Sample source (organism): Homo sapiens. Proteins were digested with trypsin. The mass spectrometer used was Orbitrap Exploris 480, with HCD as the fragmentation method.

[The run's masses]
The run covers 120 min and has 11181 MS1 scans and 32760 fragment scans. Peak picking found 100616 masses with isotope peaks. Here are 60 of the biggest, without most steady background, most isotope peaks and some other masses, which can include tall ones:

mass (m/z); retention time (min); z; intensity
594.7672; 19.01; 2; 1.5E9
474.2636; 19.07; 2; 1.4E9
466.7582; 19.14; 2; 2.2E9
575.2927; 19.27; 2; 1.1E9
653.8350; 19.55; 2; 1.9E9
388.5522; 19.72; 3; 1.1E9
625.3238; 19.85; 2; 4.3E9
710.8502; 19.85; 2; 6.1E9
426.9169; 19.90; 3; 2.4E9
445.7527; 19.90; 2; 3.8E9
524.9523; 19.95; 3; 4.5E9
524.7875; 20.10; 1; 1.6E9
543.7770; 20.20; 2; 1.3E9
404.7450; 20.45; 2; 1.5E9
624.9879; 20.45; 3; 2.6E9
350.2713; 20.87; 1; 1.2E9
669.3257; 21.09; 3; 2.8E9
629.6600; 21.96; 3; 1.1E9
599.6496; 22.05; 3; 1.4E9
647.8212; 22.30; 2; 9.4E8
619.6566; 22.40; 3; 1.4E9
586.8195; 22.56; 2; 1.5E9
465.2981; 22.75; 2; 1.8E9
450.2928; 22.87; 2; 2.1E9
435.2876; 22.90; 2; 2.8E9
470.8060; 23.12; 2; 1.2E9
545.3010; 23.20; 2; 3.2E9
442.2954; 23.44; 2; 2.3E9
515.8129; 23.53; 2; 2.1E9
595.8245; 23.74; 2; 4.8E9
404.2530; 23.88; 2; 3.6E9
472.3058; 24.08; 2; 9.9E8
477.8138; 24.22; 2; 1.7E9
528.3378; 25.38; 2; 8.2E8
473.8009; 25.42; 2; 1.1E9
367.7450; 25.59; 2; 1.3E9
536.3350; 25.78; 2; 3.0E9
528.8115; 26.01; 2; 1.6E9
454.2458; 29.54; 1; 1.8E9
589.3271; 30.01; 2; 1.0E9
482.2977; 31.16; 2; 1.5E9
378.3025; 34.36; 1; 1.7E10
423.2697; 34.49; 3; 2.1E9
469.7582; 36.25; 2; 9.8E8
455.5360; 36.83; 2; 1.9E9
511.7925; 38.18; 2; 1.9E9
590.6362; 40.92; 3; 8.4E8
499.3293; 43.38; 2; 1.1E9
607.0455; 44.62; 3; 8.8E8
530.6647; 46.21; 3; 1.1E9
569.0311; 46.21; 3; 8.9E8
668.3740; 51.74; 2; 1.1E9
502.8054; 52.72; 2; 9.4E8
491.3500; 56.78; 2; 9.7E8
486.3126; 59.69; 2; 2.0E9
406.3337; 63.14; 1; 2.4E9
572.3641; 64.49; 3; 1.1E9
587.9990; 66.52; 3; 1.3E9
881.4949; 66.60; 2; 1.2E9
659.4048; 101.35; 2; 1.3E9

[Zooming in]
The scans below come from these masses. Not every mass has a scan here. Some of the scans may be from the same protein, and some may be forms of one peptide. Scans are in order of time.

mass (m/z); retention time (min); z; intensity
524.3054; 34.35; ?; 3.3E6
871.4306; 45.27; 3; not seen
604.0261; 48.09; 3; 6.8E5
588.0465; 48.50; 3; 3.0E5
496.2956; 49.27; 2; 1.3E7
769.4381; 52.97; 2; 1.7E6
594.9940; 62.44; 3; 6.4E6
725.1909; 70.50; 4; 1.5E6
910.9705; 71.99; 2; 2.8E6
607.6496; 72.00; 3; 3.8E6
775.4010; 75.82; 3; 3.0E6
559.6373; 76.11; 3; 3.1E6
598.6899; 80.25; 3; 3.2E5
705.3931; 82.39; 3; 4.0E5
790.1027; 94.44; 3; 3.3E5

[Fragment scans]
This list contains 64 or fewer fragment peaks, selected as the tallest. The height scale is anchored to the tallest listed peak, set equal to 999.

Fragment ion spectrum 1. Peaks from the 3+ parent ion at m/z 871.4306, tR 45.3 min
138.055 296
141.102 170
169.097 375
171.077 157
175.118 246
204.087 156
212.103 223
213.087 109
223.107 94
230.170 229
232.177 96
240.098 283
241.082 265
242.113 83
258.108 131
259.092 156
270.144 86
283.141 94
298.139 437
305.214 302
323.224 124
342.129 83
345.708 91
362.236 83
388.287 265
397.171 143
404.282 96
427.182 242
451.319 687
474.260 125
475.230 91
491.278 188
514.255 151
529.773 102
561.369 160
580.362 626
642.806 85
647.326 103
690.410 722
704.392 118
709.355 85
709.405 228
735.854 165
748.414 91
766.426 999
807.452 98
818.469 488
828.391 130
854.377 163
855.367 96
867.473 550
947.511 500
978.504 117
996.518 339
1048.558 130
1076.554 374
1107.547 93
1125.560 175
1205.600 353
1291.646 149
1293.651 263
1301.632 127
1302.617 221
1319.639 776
Match: [Acetyl]-SQK[TMTpro]QEEENPAEETGEEK[TMTpro]
Conf.: confident, 99%
Source protein: Alpha-endosulfine (ENSA, O43768)
Interpreted peaks:
138.055 296 unknown
141.102 170 int(PA-CO)
169.097 375 int(PA)
171.077 157 unknown
175.118 246 unknown
204.087 156 unknown
212.103 223 int(NP)
213.087 109 unknown
223.107 94 unknown
230.170 229 unknown
232.177 96 unknown
240.098 283 b2-H2O
241.082 265 b2-NH3
242.113 83 unknown
258.108 131 b2
259.092 156 int(EE)
270.144 86 unknown
283.141 94 int(NPA)
298.139 437 int(PAE)
305.214 302 tag ion
323.224 124 unknown
342.129 83 unknown
345.708 91 b3++
362.236 83 unknown
388.287 265 unknown
397.171 143 unknown
404.282 96 unknown
427.182 242 int(PAEE)
451.319 687 y1
474.260 125 b5++
475.230 91 unknown
491.278 188 unknown
514.255 151 unknown
529.773 102 b6-H2O++
561.369 160 int(QK[TMTpro])
580.362 626 y2
642.806 85 unknown
647.326 103 y9++
690.410 722 b3
704.392 118 unknown
709.355 85 unknown
709.405 228 y3
735.854 165 b10-NH3++
748.414 91 y4-H2O
766.426 999 y4
807.452 98 unknown
818.469 488 b4
828.391 130 unknown
854.377 163 unknown
855.367 96 unknown
867.473 550 y5
947.511 500 b5
978.504 117 y6-H2O
996.518 339 y6
1048.558 130 a6
1076.554 374 b6
1107.547 93 y7-H2O
1125.560 175 y7
1205.600 353 b7
1291.646 149 a8
1293.651 263 y9
1301.632 127 b8-H2O
1302.617 221 b8-NH3
1319.639 776 b8

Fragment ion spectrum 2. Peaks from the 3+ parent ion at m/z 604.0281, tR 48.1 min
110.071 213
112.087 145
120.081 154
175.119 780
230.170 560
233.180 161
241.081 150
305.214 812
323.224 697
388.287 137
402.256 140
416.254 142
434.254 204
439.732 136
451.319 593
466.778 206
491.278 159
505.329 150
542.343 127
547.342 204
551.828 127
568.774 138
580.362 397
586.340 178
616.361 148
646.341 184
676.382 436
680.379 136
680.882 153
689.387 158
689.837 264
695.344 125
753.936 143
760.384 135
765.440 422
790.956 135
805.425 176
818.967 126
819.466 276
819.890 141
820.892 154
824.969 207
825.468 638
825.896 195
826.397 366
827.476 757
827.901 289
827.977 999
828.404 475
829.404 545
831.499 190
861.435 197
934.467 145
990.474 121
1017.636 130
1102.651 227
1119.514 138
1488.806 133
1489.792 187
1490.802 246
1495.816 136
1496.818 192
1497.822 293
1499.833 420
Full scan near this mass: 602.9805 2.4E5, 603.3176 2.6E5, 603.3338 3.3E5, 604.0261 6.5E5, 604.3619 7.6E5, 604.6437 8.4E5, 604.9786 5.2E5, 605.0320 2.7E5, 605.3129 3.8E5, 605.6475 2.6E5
Match: [TMTpro]-RQLETLGQEK[TMTpro]
Conf.: probable, 90%
Source protein: Keratin, type II cytoskeletal 8 (KRT8, P05787) (or a close relative)
Interpreted peaks:
110.071 213 unknown
112.087 145 Imm-R-NH3
120.081 154 unknown
175.119 780 unknown
230.170 560 unknown
233.180 161 unknown
241.081 150 unknown
305.214 812 tag ion
323.224 697 unknown
388.287 137 unknown
402.256 140 unknown
416.254 142 b4++
434.254 204 unknown
439.732 136 unknown
451.319 593 y1
466.778 206 b5++
491.278 159 unknown
505.329 150 unknown
542.343 127 unknown
547.342 204 unknown
551.828 127 b7++
568.774 138 unknown
580.362 397 y2
586.340 178 unknown
616.361 148 unknown
646.341 184 unknown
676.382 436 unknown
680.379 136 b9++
680.882 153 b9++ 13C
689.387 158 unknown
689.837 264 unknown
695.344 125 unknown
753.936 143 unknown
760.384 135 unknown
765.440 422 y4
790.956 135 unknown
805.425 176 unknown
818.967 126 unknown
819.466 276 unknown
819.890 141 unknown
820.892 154 unknown
824.969 207 unknown
825.468 638 unknown
825.896 195 unknown
826.397 366 unknown
827.476 757 unknown
827.901 289 unknown
827.977 999 unknown
828.404 475 unknown
829.404 545 unknown
831.499 190 b4
861.435 197 unknown
934.467 145 unknown
990.474 121 unknown
1017.636 130 unknown
1102.651 227 b7
1119.514 138 unknown
1488.806 133 unknown
1489.792 187 unknown
1490.802 246 unknown
1495.816 136 unknown
1496.818 192 unknown
1497.822 293 unknown
1499.833 420 unknown

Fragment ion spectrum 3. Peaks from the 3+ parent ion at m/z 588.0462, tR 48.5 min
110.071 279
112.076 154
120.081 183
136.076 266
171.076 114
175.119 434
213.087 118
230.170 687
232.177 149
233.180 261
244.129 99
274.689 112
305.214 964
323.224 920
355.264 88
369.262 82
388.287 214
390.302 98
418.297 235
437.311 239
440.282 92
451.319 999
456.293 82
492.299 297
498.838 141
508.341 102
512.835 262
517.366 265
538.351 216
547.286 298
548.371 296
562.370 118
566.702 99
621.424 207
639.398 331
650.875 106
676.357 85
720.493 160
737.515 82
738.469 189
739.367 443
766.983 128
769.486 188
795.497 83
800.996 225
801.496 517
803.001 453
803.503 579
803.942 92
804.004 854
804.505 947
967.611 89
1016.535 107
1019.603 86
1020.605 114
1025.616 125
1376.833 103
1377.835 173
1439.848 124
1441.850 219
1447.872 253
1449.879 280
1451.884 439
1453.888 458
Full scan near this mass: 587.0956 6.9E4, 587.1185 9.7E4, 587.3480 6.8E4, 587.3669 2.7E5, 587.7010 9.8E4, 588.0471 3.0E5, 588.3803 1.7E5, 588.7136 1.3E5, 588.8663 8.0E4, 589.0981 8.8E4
Match: [TMTpro]-K[TMTpro]SSLVTSK[TMTpro]
Conf.: probable, 90%
Source protein: Alpha-endosulfine (ENSA, O43768)
Interpreted peaks:
110.071 279 unknown
112.076 154 unknown
120.081 183 unknown
136.076 266 unknown
171.076 114 unknown
175.119 434 unknown
213.087 118 unknown
230.170 687 unknown
232.177 149 unknown
233.180 261 unknown
244.129 99 unknown
274.689 112 unknown
305.214 964 tag ion
323.224 920 unknown
355.264 88 unknown
369.262 82 b1++
388.287 214 unknown
390.302 98 unknown
418.297 235 unknown
437.311 239 unknown
440.282 92 unknown
451.319 999 y1
456.293 82 b3++
492.299 297 unknown
498.838 141 unknown
508.341 102 unknown
512.835 262 b4++
517.366 265 unknown
538.351 216 y2
547.286 298 unknown
548.371 296 unknown
562.370 118 b5++
566.702 99 unknown
621.424 207 unknown
639.398 331 y3
650.875 106 unknown
676.357 85 unknown
720.493 160 unknown
737.515 82 b1
738.469 189 y4
739.367 443 unknown
766.983 128 unknown
769.486 188 unknown
795.497 83 unknown
800.996 225 unknown
801.496 517 unknown
803.001 453 unknown
803.503 579 unknown
803.942 92 unknown
804.004 854 unknown
804.505 947 unknown
967.611 89 unknown
1016.535 107 unknown
1019.603 86 unknown
1020.605 114 unknown
1025.616 125 y7
1376.833 103 unknown
1377.835 173 unknown
1439.848 124 unknown
1441.850 219 unknown
1447.872 253 unknown
1449.879 280 unknown
1451.884 439 unknown
1453.888 458 unknown

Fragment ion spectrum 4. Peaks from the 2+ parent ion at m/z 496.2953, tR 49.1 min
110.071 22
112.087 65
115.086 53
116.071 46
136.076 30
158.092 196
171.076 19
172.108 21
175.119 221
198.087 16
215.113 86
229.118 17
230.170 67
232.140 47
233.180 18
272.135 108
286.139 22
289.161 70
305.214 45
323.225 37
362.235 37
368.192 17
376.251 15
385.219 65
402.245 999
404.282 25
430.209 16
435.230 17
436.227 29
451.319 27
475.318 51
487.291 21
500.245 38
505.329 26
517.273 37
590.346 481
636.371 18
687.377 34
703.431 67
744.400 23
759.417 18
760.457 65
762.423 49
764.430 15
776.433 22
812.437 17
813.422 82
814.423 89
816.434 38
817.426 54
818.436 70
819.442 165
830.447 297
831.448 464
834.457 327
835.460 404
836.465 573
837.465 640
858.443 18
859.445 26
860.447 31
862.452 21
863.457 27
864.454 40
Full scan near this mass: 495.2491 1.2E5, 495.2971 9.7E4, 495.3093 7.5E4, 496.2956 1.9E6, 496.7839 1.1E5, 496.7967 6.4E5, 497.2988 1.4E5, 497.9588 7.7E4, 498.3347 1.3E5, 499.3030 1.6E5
Match: [TMTpro]-GLDLGGR
Conf.: confident, 99%
Source protein: Neuroblast differentiation-associated protein AHNAK (AHNAK, Q09666)
Interpreted peaks:
110.071 22 unknown
112.087 65 Imm-R-NH3
115.086 53 unknown
116.071 46 unknown
136.076 30 unknown
158.092 196 y1-NH3
171.076 19 unknown
172.108 21 unknown
175.119 221 y1
198.087 16 unknown
215.113 86 y2-NH3
229.118 17 unknown
230.170 67 unknown
232.140 47 y2
233.180 18 unknown
272.135 108 y3-NH3
286.139 22 int(DLG)
289.161 70 y3
305.214 45 tag ion
323.225 37 unknown
362.235 37 b1
368.192 17 unknown
376.251 15 unknown
385.219 65 y4-NH3
402.245 999 y4
404.282 25 unknown
430.209 16 unknown
435.230 17 unknown
436.227 29 unknown
451.319 27 unknown
475.318 51 b2
487.291 21 precursor-H2O++
500.245 38 y5-NH3
505.329 26 unknown
517.273 37 y5
590.346 481 b3
636.371 18 unknown
687.377 34 unknown
703.431 67 b4
744.400 23 unknown
759.417 18 unknown
760.457 65 b5
762.423 49 unknown
764.430 15 unknown
776.433 22 unknown
812.437 17 unknown
813.422 82 unknown
814.423 89 unknown
816.434 38 unknown
817.426 54 unknown
818.436 70 unknown
819.442 165 unknown
830.447 297 unknown
831.448 464 unknown
834.457 327 unknown
835.460 404 unknown
836.465 573 unknown
837.465 640 unknown
858.443 18 unknown
859.445 26 unknown
860.447 31 unknown
862.452 21 unknown
863.457 27 unknown
864.454 40 unknown

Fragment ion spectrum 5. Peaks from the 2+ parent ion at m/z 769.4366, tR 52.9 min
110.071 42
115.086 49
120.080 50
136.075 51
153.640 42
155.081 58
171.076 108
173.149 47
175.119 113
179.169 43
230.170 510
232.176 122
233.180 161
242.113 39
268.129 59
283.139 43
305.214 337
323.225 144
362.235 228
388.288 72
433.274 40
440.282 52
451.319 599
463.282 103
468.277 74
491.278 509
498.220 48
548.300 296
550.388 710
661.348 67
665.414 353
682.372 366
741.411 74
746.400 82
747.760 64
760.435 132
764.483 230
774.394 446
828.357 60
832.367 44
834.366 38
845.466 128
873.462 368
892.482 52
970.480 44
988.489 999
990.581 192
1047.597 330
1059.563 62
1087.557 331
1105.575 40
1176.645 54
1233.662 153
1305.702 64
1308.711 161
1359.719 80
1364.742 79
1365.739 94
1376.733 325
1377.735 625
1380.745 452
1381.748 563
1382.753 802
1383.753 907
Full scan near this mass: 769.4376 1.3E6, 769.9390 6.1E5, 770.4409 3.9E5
Match: [TMTpro]-GEGPEVDVK[TMTpro]
Conf.: confident, 99%
Source protein: Neuroblast differentiation-associated protein AHNAK (AHNAK, Q09666)
Interpreted peaks:
110.071 42 unknown
115.086 49 unknown
120.080 50 unknown
136.075 51 unknown
153.640 42 unknown
155.081 58 int(GP)
171.076 108 unknown
173.149 47 unknown
175.119 113 unknown
179.169 43 unknown
230.170 510 unknown
232.176 122 unknown
233.180 161 unknown
242.113 39 unknown
268.129 59 unknown
283.139 43 unknown
305.214 337 tag ion
323.225 144 unknown
362.235 228 b1
388.288 72 unknown
433.274 40 unknown
440.282 52 unknown
451.319 599 y1
463.282 103 a2
468.277 74 unknown
491.278 509 b2
498.220 48 unknown
548.300 296 b3
550.388 710 y2
661.348 67 unknown
665.414 353 y3
682.372 366 unknown
741.411 74 unknown
746.400 82 a5
747.760 64 unknown
760.435 132 precursor-H2O++
764.483 230 y4
774.394 446 b5
828.357 60 unknown
832.367 44 unknown
834.366 38 unknown
845.466 128 a6
873.462 368 b6
892.482 52 unknown
970.480 44 b7-H2O
988.489 999 b7
990.581 192 y6
1047.597 330 y7
1059.563 62 a8
1087.557 331 b8
1105.575 40 unknown
1176.645 54 y8
1233.662 153 unknown
1305.702 64 unknown
1308.711 161 unknown
1359.719 80 unknown
1364.742 79 unknown
1365.739 94 unknown
1376.733 325 unknown
1377.735 625 unknown
1380.745 452 unknown
1381.748 563 unknown
1382.753 802 unknown
1383.753 907 unknown

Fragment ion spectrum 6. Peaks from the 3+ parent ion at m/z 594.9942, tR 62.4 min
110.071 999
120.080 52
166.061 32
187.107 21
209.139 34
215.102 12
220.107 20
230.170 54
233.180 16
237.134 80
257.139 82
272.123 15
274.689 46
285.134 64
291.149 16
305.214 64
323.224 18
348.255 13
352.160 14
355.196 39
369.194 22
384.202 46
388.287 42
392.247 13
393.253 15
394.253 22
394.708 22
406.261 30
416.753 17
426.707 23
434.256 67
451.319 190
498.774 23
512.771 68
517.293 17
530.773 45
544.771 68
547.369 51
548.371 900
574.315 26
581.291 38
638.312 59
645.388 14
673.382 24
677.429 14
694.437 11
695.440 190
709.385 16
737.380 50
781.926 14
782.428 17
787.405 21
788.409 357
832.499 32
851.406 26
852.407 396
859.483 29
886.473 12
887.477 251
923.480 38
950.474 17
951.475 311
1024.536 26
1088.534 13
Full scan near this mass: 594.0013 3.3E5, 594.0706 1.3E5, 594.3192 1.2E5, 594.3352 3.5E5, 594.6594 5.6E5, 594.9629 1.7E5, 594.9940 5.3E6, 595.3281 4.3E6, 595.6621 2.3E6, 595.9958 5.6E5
Match: [TMTpro]-EM[Oxidation]GVDVHFPK[TMTpro]
Conf.: confident, 99%
Source protein: Neuroblast differentiation-associated protein AHNAK (AHNAK, Q09666)
Interpreted peaks:
110.071 999 Imm-H
120.080 52 Imm-F
166.061 32 unknown
187.107 21 int(VD-CO)
209.139 34 int(VH-CO)
215.102 12 int(VD)
220.107 20 unknown
230.170 54 unknown
233.180 16 unknown
237.134 80 int(VH)
257.139 82 int(HF-CO)
272.123 15 int(GVD)
274.689 46 y2++
285.134 64 int(HF)
291.149 16 unknown
305.214 64 tag ion
323.224 18 unknown
348.255 13 unknown
352.160 14 int(DVH)
355.196 39 unknown
369.194 22 unknown
384.202 46 int(VHF)
388.287 42 unknown
392.247 13 unknown
393.253 15 unknown
394.253 22 unknown
394.708 22 unknown
406.261 30 a1
416.753 17 y4++
426.707 23 unknown
434.256 67 b1
451.319 190 y1
498.774 23 unknown
512.771 68 unknown
517.293 17 b2-CH4SO
530.773 45 unknown
544.771 68 b7++
547.369 51 unknown
548.371 900 y2
574.315 26 b3-CH4SO
581.291 38 b2
638.312 59 b3
645.388 14 unknown
673.382 24 b4-CH4SO
677.429 14 y3-H2O
694.437 11 unknown
695.440 190 y3
709.385 16 a4
737.380 50 b4
781.926 14 unknown
782.428 17 unknown
787.405 21 unknown
788.409 357 b5-CH4SO
832.499 32 y4
851.406 26 unknown
852.407 396 b5
859.483 29 unknown
886.473 12 unknown
887.477 251 b6-CH4SO
923.480 38 a6
950.474 17 unknown
951.475 311 b6
1024.536 26 b7-CH4SO
1088.534 13 b7

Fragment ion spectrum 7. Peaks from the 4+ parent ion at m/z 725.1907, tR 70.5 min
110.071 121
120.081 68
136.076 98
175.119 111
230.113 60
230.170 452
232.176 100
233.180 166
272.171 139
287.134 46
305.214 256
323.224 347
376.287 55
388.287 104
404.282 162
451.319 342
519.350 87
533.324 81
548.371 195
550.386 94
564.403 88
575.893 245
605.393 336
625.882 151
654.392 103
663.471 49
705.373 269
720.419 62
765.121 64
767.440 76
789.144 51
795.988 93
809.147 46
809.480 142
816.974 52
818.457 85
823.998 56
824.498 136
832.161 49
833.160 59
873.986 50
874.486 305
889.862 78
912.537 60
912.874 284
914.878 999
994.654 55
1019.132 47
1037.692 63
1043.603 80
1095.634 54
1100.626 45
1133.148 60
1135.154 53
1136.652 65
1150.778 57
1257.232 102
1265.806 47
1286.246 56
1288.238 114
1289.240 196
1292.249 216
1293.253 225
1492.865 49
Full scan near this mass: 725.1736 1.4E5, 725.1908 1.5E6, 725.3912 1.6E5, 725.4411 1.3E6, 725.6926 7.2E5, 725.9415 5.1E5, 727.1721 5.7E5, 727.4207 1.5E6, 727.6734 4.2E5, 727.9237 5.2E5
Match: [TMTpro]-VEGDLK[TMTpro]GPEVDIK[TMTpro]GPK[TMTpro]
Conf.: possible, 50%
Other candidates: [TMTpro]-VEGDLK[TMTpro]GPEVDLK[TMTpro]GPK[TMTpro] (possible, 50%)
These differ only by I and L, which have the same mass.
Source protein: Neuroblast differentiation-associated protein AHNAK (AHNAK, Q09666)
Interpreted peaks, taking the likeliest candidate:
110.071 121 unknown
120.081 68 unknown
136.076 98 unknown
175.119 111 unknown
230.113 60 unknown
230.170 452 unknown
232.176 100 unknown
233.180 166 unknown
272.171 139 unknown
287.134 46 unknown
305.214 256 tag ion
323.224 347 unknown
376.287 55 a1
388.287 104 unknown
404.282 162 b1
451.319 342 y1
519.350 87 y4++
533.324 81 b2
548.371 195 y2
550.386 94 unknown
564.403 88 unknown
575.893 245 y5++
605.393 336 y3
625.882 151 b6++
654.392 103 b7++
663.471 49 unknown
705.373 269 b4
720.419 62 unknown
765.121 64 b13+++
767.440 76 b9++
789.144 51 y14+++
795.988 93 y9++
809.147 46 unknown
809.480 142 unknown
816.974 52 b10++
818.457 85 b5
823.998 56 unknown
824.498 136 y10++
832.161 49 y15+++
833.160 59 unknown
873.986 50 unknown
874.486 305 b11++
889.862 78 unknown
912.537 60 unknown
912.874 284 unknown
914.878 999 unknown
994.654 55 unknown
1019.132 47 unknown
1037.692 63 y4
1043.603 80 unknown
1095.634 54 unknown
1100.626 45 unknown
1133.148 60 unknown
1135.154 53 unknown
1136.652 65 unknown
1150.778 57 y5
1257.232 102 unknown
1265.806 47 y6
1286.246 56 unknown
1288.238 114 unknown
1289.240 196 unknown
1292.249 216 unknown
1293.253 225 unknown
1492.865 49 unknown

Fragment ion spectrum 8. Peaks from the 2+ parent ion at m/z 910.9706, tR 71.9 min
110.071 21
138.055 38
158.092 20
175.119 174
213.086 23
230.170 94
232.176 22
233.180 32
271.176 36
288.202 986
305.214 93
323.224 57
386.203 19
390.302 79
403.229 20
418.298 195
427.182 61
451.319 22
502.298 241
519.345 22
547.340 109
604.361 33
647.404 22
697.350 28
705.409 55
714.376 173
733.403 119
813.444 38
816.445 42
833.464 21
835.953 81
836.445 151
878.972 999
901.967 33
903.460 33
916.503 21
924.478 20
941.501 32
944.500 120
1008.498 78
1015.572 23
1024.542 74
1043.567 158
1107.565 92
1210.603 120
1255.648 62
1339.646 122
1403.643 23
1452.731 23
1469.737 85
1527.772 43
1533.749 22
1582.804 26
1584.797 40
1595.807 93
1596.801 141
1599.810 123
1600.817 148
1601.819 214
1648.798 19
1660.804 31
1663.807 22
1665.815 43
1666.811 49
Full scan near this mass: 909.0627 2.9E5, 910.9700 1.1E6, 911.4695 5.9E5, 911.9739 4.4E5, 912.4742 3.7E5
Match: [TMTpro]-IEGEM[Oxidation]QVPDVDIR
Conf.: confident, 99%
Source protein: Neuroblast differentiation-associated protein AHNAK (AHNAK, Q09666)
Interpreted peaks:
110.071 21 unknown
138.055 38 unknown
158.092 20 y1-NH3
175.119 174 y1
213.086 23 int(PD)
230.170 94 unknown
232.176 22 unknown
233.180 32 unknown
271.176 36 y2-NH3
288.202 986 y2
305.214 93 tag ion
323.224 57 unknown
386.203 19 y3-NH3
390.302 79 a1
403.229 20 y3
418.298 195 b1
427.182 61 int(PDVD)
451.319 22 unknown
502.298 241 y4
519.345 22 a2
547.340 109 b2
604.361 33 b3
647.404 22 unknown
697.350 28 y6-NH3
705.409 55 a4
714.376 173 y6
733.403 119 b4
813.444 38 y7
816.445 42 b5-CH4SO
833.464 21 unknown
835.953 81 unknown
836.445 151 unknown
878.972 999 precursor-CH4SO++
901.967 33 precursor-H2O++
903.460 33 unknown
916.503 21 unknown
924.478 20 y8-NH3
941.501 32 y8
944.500 120 b6-CH4SO
1008.498 78 b6
1015.572 23 unknown
1024.542 74 y9-CH4SO
1043.567 158 b7-CH4SO
1107.565 92 b7
1210.603 120 y11-CH4SO
1255.648 62 b9-CH4SO
1339.646 122 y12-CH4SO
1403.643 23 y12
1452.731 23 unknown
1469.737 85 b11-CH4SO
1527.772 43 unknown
1533.749 22 b11
1582.804 26 unknown
1584.797 40 unknown
1595.807 93 unknown
1596.801 141 unknown
1599.810 123 unknown
1600.817 148 unknown
1601.819 214 unknown
1648.798 19 unknown
1660.804 31 unknown
1663.807 22 unknown
1665.815 43 unknown
1666.811 49 unknown

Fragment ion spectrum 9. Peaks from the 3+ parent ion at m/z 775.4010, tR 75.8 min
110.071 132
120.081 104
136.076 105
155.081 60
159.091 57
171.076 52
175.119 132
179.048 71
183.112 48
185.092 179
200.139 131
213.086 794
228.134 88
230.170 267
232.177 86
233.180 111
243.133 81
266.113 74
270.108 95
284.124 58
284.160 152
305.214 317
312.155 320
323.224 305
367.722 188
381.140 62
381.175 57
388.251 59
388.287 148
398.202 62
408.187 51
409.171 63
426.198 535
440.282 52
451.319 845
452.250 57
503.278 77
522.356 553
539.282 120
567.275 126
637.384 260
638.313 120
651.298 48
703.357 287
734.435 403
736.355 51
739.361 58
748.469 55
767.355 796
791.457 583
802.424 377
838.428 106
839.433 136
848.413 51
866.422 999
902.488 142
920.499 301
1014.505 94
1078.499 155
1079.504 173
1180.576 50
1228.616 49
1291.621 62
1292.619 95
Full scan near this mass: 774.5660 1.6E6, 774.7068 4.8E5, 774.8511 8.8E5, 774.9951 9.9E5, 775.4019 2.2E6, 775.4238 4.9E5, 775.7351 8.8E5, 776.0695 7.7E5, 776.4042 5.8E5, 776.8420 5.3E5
Match: [TMTpro]-M[Oxidation]DAEVPDVNIEGPDAK[TMTpro]
Conf.: confident, 99%
Source protein: Neuroblast differentiation-associated protein AHNAK (AHNAK, Q09666)
Interpreted peaks:
110.071 132 unknown
120.081 104 unknown
136.076 105 unknown
155.081 60 int(GP)
159.091 57 unknown
171.076 52 unknown
175.119 132 unknown
179.048 71 unknown
183.112 48 unknown
185.092 179 int(PD-CO)
200.139 131 int(NI-CO)
213.086 794 int(PD)
228.134 88 int(NI)
230.170 267 unknown
232.177 86 unknown
233.180 111 unknown
243.133 81 int(IE)
266.113 74 int(EGP-H2O)
270.108 95 int(GPD)
284.124 58 int(EGP)
284.160 152 unknown
305.214 317 tag ion
312.155 320 int(VPD)
323.224 305 unknown
367.722 188 y4++
381.140 62 unknown
381.175 57 unknown
388.251 59 unknown
388.287 148 unknown
398.202 62 unknown
408.187 51 unknown
409.171 63 unknown
426.198 535 int(PDVN)
440.282 52 unknown
451.319 845 y1
452.250 57 b1
503.278 77 b2-CH4SO
522.356 553 y2
539.282 120 a2
567.275 126 b2
637.384 260 y3
638.313 120 b3
651.298 48 unknown
703.357 287 b4-CH4SO
734.435 403 y4
736.355 51 unknown
739.361 58 a4
748.469 55 unknown
767.355 796 b4
791.457 583 y5
802.424 377 b5-CH4SO
838.428 106 a5
839.433 136 unknown
848.413 51 b5-H2O
866.422 999 b5
902.488 142 y6-H2O
920.499 301 y6
1014.505 94 b7-CH4SO
1078.499 155 b7
1079.504 173 b7 13C
1180.576 50 unknown
1228.616 49 unknown
1291.621 62 b9
1292.619 95 b9 13C

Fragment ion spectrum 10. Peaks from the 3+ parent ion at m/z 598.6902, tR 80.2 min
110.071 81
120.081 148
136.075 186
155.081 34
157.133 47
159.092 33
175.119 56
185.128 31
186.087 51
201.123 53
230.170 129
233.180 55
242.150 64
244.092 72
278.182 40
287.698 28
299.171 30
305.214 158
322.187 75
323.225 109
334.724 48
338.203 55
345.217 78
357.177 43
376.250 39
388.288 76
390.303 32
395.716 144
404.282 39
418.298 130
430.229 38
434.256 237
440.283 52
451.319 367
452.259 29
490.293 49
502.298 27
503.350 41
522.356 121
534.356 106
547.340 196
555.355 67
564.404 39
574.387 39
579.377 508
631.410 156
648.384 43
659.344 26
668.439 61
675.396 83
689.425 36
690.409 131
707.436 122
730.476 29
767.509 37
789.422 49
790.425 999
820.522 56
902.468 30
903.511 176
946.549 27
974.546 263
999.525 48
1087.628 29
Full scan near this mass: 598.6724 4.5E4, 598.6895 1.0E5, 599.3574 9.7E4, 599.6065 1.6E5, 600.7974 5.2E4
Match: [TMTpro]-ELQDLALQGAK[TMTpro]
Conf.: confident, 99%
Source protein: Chromogranin-A (CHGA, P10645)
Interpreted peaks:
110.071 81 unknown
120.081 148 unknown
136.075 186 unknown
155.081 34 unknown
157.133 47 int(LA-CO)
159.092 33 unknown
175.119 56 unknown
185.128 31 int(LA)
186.087 51 int(QG)
201.123 53 unknown
230.170 129 unknown
233.180 55 unknown
242.150 64 int(LQ)
244.092 72 int(QD)
278.182 40 unknown
287.698 28 unknown
299.171 30 int(LQG)
305.214 158 tag ion
322.187 75 unknown
323.225 109 unknown
334.724 48 unknown
338.203 55 unknown
345.217 78 unknown
357.177 43 int(LQD)
376.250 39 unknown
388.288 76 unknown
390.303 32 unknown
395.716 144 unknown
404.282 39 unknown
418.298 130 unknown
430.229 38 unknown
434.256 237 b1
440.283 52 unknown
451.319 367 y1
452.259 29 unknown
490.293 49 unknown
502.298 27 unknown
503.350 41 unknown
522.356 121 y2
534.356 106 unknown
547.340 196 b2
555.355 67 unknown
564.404 39 unknown
574.387 39 unknown
579.377 508 y3
631.410 156 unknown
648.384 43 unknown
659.344 26 unknown
668.439 61 unknown
675.396 83 b3
689.425 36 y4-H2O
690.409 131 y4-NH3
707.436 122 y4
730.476 29 unknown
767.509 37 unknown
789.422 49 unknown
790.425 999 b4
820.522 56 y5
902.468 30 unknown
903.511 176 b5
946.549 27 a6
974.546 263 b6
999.525 48 unknown
1087.628 29 b7

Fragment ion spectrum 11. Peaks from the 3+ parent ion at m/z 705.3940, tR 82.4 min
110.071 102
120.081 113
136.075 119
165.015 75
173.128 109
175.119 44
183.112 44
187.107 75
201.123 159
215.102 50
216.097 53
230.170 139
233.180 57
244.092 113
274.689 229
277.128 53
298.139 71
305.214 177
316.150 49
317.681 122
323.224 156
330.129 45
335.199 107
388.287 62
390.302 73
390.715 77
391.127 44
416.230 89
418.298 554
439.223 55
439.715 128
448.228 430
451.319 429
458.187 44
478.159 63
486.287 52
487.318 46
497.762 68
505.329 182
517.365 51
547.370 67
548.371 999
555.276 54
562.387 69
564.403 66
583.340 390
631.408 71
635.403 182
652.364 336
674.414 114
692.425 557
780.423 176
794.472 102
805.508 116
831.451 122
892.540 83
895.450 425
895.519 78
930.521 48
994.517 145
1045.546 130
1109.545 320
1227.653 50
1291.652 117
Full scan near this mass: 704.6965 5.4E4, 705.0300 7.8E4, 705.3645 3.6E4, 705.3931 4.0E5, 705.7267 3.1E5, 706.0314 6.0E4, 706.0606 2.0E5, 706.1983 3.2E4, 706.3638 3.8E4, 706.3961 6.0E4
Match: [TMTpro]-ISM[Oxidation]QDVDLSLGSPK[TMTpro]
Conf.: confident, 99%
Source protein: Neuroblast differentiation-associated protein AHNAK (AHNAK, Q09666)
Interpreted peaks:
110.071 102 unknown
120.081 113 unknown
136.075 119 unknown
165.015 75 unknown
173.128 109 int(LS-CO)
175.119 44 unknown
183.112 44 int(LS-H2O)
187.107 75 int(DV-CO)
201.123 159 int(LS)
215.102 50 int(DV)
216.097 53 int(QD-CO)
230.170 139 unknown
233.180 57 unknown
244.092 113 int(QD)
274.689 229 y2++
277.128 53 unknown
298.139 71 int(DLS-H2O)
305.214 177 tag ion
316.150 49 int(DLS)
317.681 122 unknown
323.224 156 unknown
330.129 45 int(DVD)
335.199 107 unknown
388.287 62 unknown
390.302 73 a1
390.715 77 unknown
391.127 44 int(M[Oxidation]QD)
416.230 89 unknown
418.298 554 b1
439.223 55 unknown
439.715 128 unknown
448.228 430 unknown
451.319 429 y1
458.187 44 int(QDVD)
478.159 63 int(SM[Oxidation]QD)
486.287 52 unknown
487.318 46 b2-H2O
497.762 68 unknown
505.329 182 b2
517.365 51 unknown
547.370 67 unknown
548.371 999 y2
555.276 54 unknown
562.387 69 unknown
564.403 66 unknown
583.340 390 unknown
631.408 71 unknown
635.403 182 y3
652.364 336 b3
674.414 114 y4-H2O
692.425 557 y4
780.423 176 b4
794.472 102 unknown
805.508 116 y5
831.451 122 b5-CH4SO
892.540 83 y6
895.450 425 b5
895.519 78 unknown
930.521 48 b6-CH4SO
994.517 145 b6
1045.546 130 b7-CH4SO
1109.545 320 b7
1227.653 50 unknown
1291.652 117 b9-H2O

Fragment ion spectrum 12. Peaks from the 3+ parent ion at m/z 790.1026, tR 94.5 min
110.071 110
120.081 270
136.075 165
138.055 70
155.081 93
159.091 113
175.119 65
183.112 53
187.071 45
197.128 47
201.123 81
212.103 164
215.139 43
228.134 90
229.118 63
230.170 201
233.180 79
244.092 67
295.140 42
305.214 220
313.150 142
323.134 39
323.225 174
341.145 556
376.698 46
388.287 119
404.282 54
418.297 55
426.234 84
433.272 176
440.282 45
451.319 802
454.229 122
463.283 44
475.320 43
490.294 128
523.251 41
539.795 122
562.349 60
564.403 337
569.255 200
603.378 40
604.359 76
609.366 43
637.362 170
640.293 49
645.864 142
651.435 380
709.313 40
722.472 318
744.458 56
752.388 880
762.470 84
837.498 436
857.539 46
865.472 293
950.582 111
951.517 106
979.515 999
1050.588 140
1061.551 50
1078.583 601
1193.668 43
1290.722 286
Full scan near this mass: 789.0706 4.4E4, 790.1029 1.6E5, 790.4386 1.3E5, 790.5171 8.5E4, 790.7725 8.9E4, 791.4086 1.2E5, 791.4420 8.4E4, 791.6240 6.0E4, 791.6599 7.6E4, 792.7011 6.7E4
Match: [TMTpro]-QGFDLNVPGGEIDASLK[TMTpro]
Conf.: confident, 99%
Source protein: Neuroblast differentiation-associated protein AHNAK (AHNAK, Q09666)
Interpreted peaks:
110.071 110 unknown
120.081 270 Imm-F
136.075 165 unknown
138.055 70 unknown
155.081 93 int(PG)
159.091 113 unknown
175.119 65 unknown
183.112 53 int(SL-H2O)
187.071 45 int(GE)
197.128 47 int(VP)
201.123 81 int(SL)
212.103 164 int(PGG)
215.139 43 unknown
228.134 90 int(LN)
229.118 63 int(DL)
230.170 201 unknown
233.180 79 unknown
244.092 67 int(GGE)
295.140 42 unknown
305.214 220 tag ion
313.150 142 unknown
323.134 39 unknown
323.225 174 unknown
341.145 556 int(PGGE)
376.698 46 unknown
388.287 119 unknown
404.282 54 unknown
418.297 55 unknown
426.234 84 unknown
433.272 176 b1
440.282 45 unknown
451.319 802 y1
454.229 122 int(PGGEI)
463.283 44 unknown
475.320 43 unknown
490.294 128 b2
523.251 41 unknown
539.795 122 unknown
562.349 60 unknown
564.403 337 y2
569.255 200 int(PGGEID)
603.378 40 unknown
604.359 76 unknown
609.366 43 a3
637.362 170 b3
640.293 49 unknown
645.864 142 y10++
651.435 380 y3
709.313 40 unknown
722.472 318 y4
744.458 56 unknown
752.388 880 b4
762.470 84 unknown
837.498 436 y5
857.539 46 unknown
865.472 293 b5
950.582 111 y6
951.517 106 a6
979.515 999 b6
1050.588 140 a7
1061.551 50 b7-NH3
1078.583 601 b7
1193.668 43 y9
1290.722 286 y10

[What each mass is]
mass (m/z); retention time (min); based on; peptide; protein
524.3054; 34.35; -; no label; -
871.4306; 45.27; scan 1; [Acetyl]-SQK[TMTpro]QEEENPAEETGEEK[TMTpro]; ENSA
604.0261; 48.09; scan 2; [TMTpro]-RQLETLGQEK[TMTpro]; KRT8 (or a close relative)
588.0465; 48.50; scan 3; [TMTpro]-K[TMTpro]SSLVTSK[TMTpro]; ENSA
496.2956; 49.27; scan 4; [TMTpro]-GLDLGGR; AHNAK
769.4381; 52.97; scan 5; [TMTpro]-GEGPEVDVK[TMTpro]; AHNAK
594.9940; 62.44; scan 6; [TMTpro]-EM[Oxidation]GVDVHFPK[TMTpro]; AHNAK
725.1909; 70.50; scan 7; [TMTpro]-VEGDLK[TMTpro]GPEVDIK[TMTpro]GPK[TMTpro] (I or L uncertain); AHNAK
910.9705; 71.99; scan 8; [TMTpro]-IEGEM[Oxidation]QVPDVDIR; AHNAK
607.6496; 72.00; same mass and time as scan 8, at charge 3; [TMTpro]-IEGEM[Oxidation]QVPDVDIR; AHNAK
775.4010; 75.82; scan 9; [TMTpro]-M[Oxidation]DAEVPDVNIEGPDAK[TMTpro]; AHNAK
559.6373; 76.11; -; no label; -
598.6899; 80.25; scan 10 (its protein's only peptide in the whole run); [TMTpro]-ELQDLALQGAK[TMTpro]; CHGA (rests on one peptide)
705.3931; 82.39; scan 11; [TMTpro]-ISM[Oxidation]QDVDLSLGSPK[TMTpro]; AHNAK
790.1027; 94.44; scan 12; [TMTpro]-QGFDLNVPGGEIDASLK[TMTpro]; AHNAK

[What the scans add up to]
- Scans 1 and 3: 2 peptides of Alpha-endosulfine (ENSA, O43768). These scans cover residues 2-18 and 107-114 of its 121 residues.
- Scans 4, 5, 6, 7, 8, 9, 11 and 12: 8 peptides of Neuroblast differentiation-associated protein AHNAK (AHNAK, Q09666). These scans cover residues 264-270, 500-513, 1092-1104, 1397-1405, 1418-1433, 2604-2619, 5040-5056 and 5677-5686 of its 5890 residues.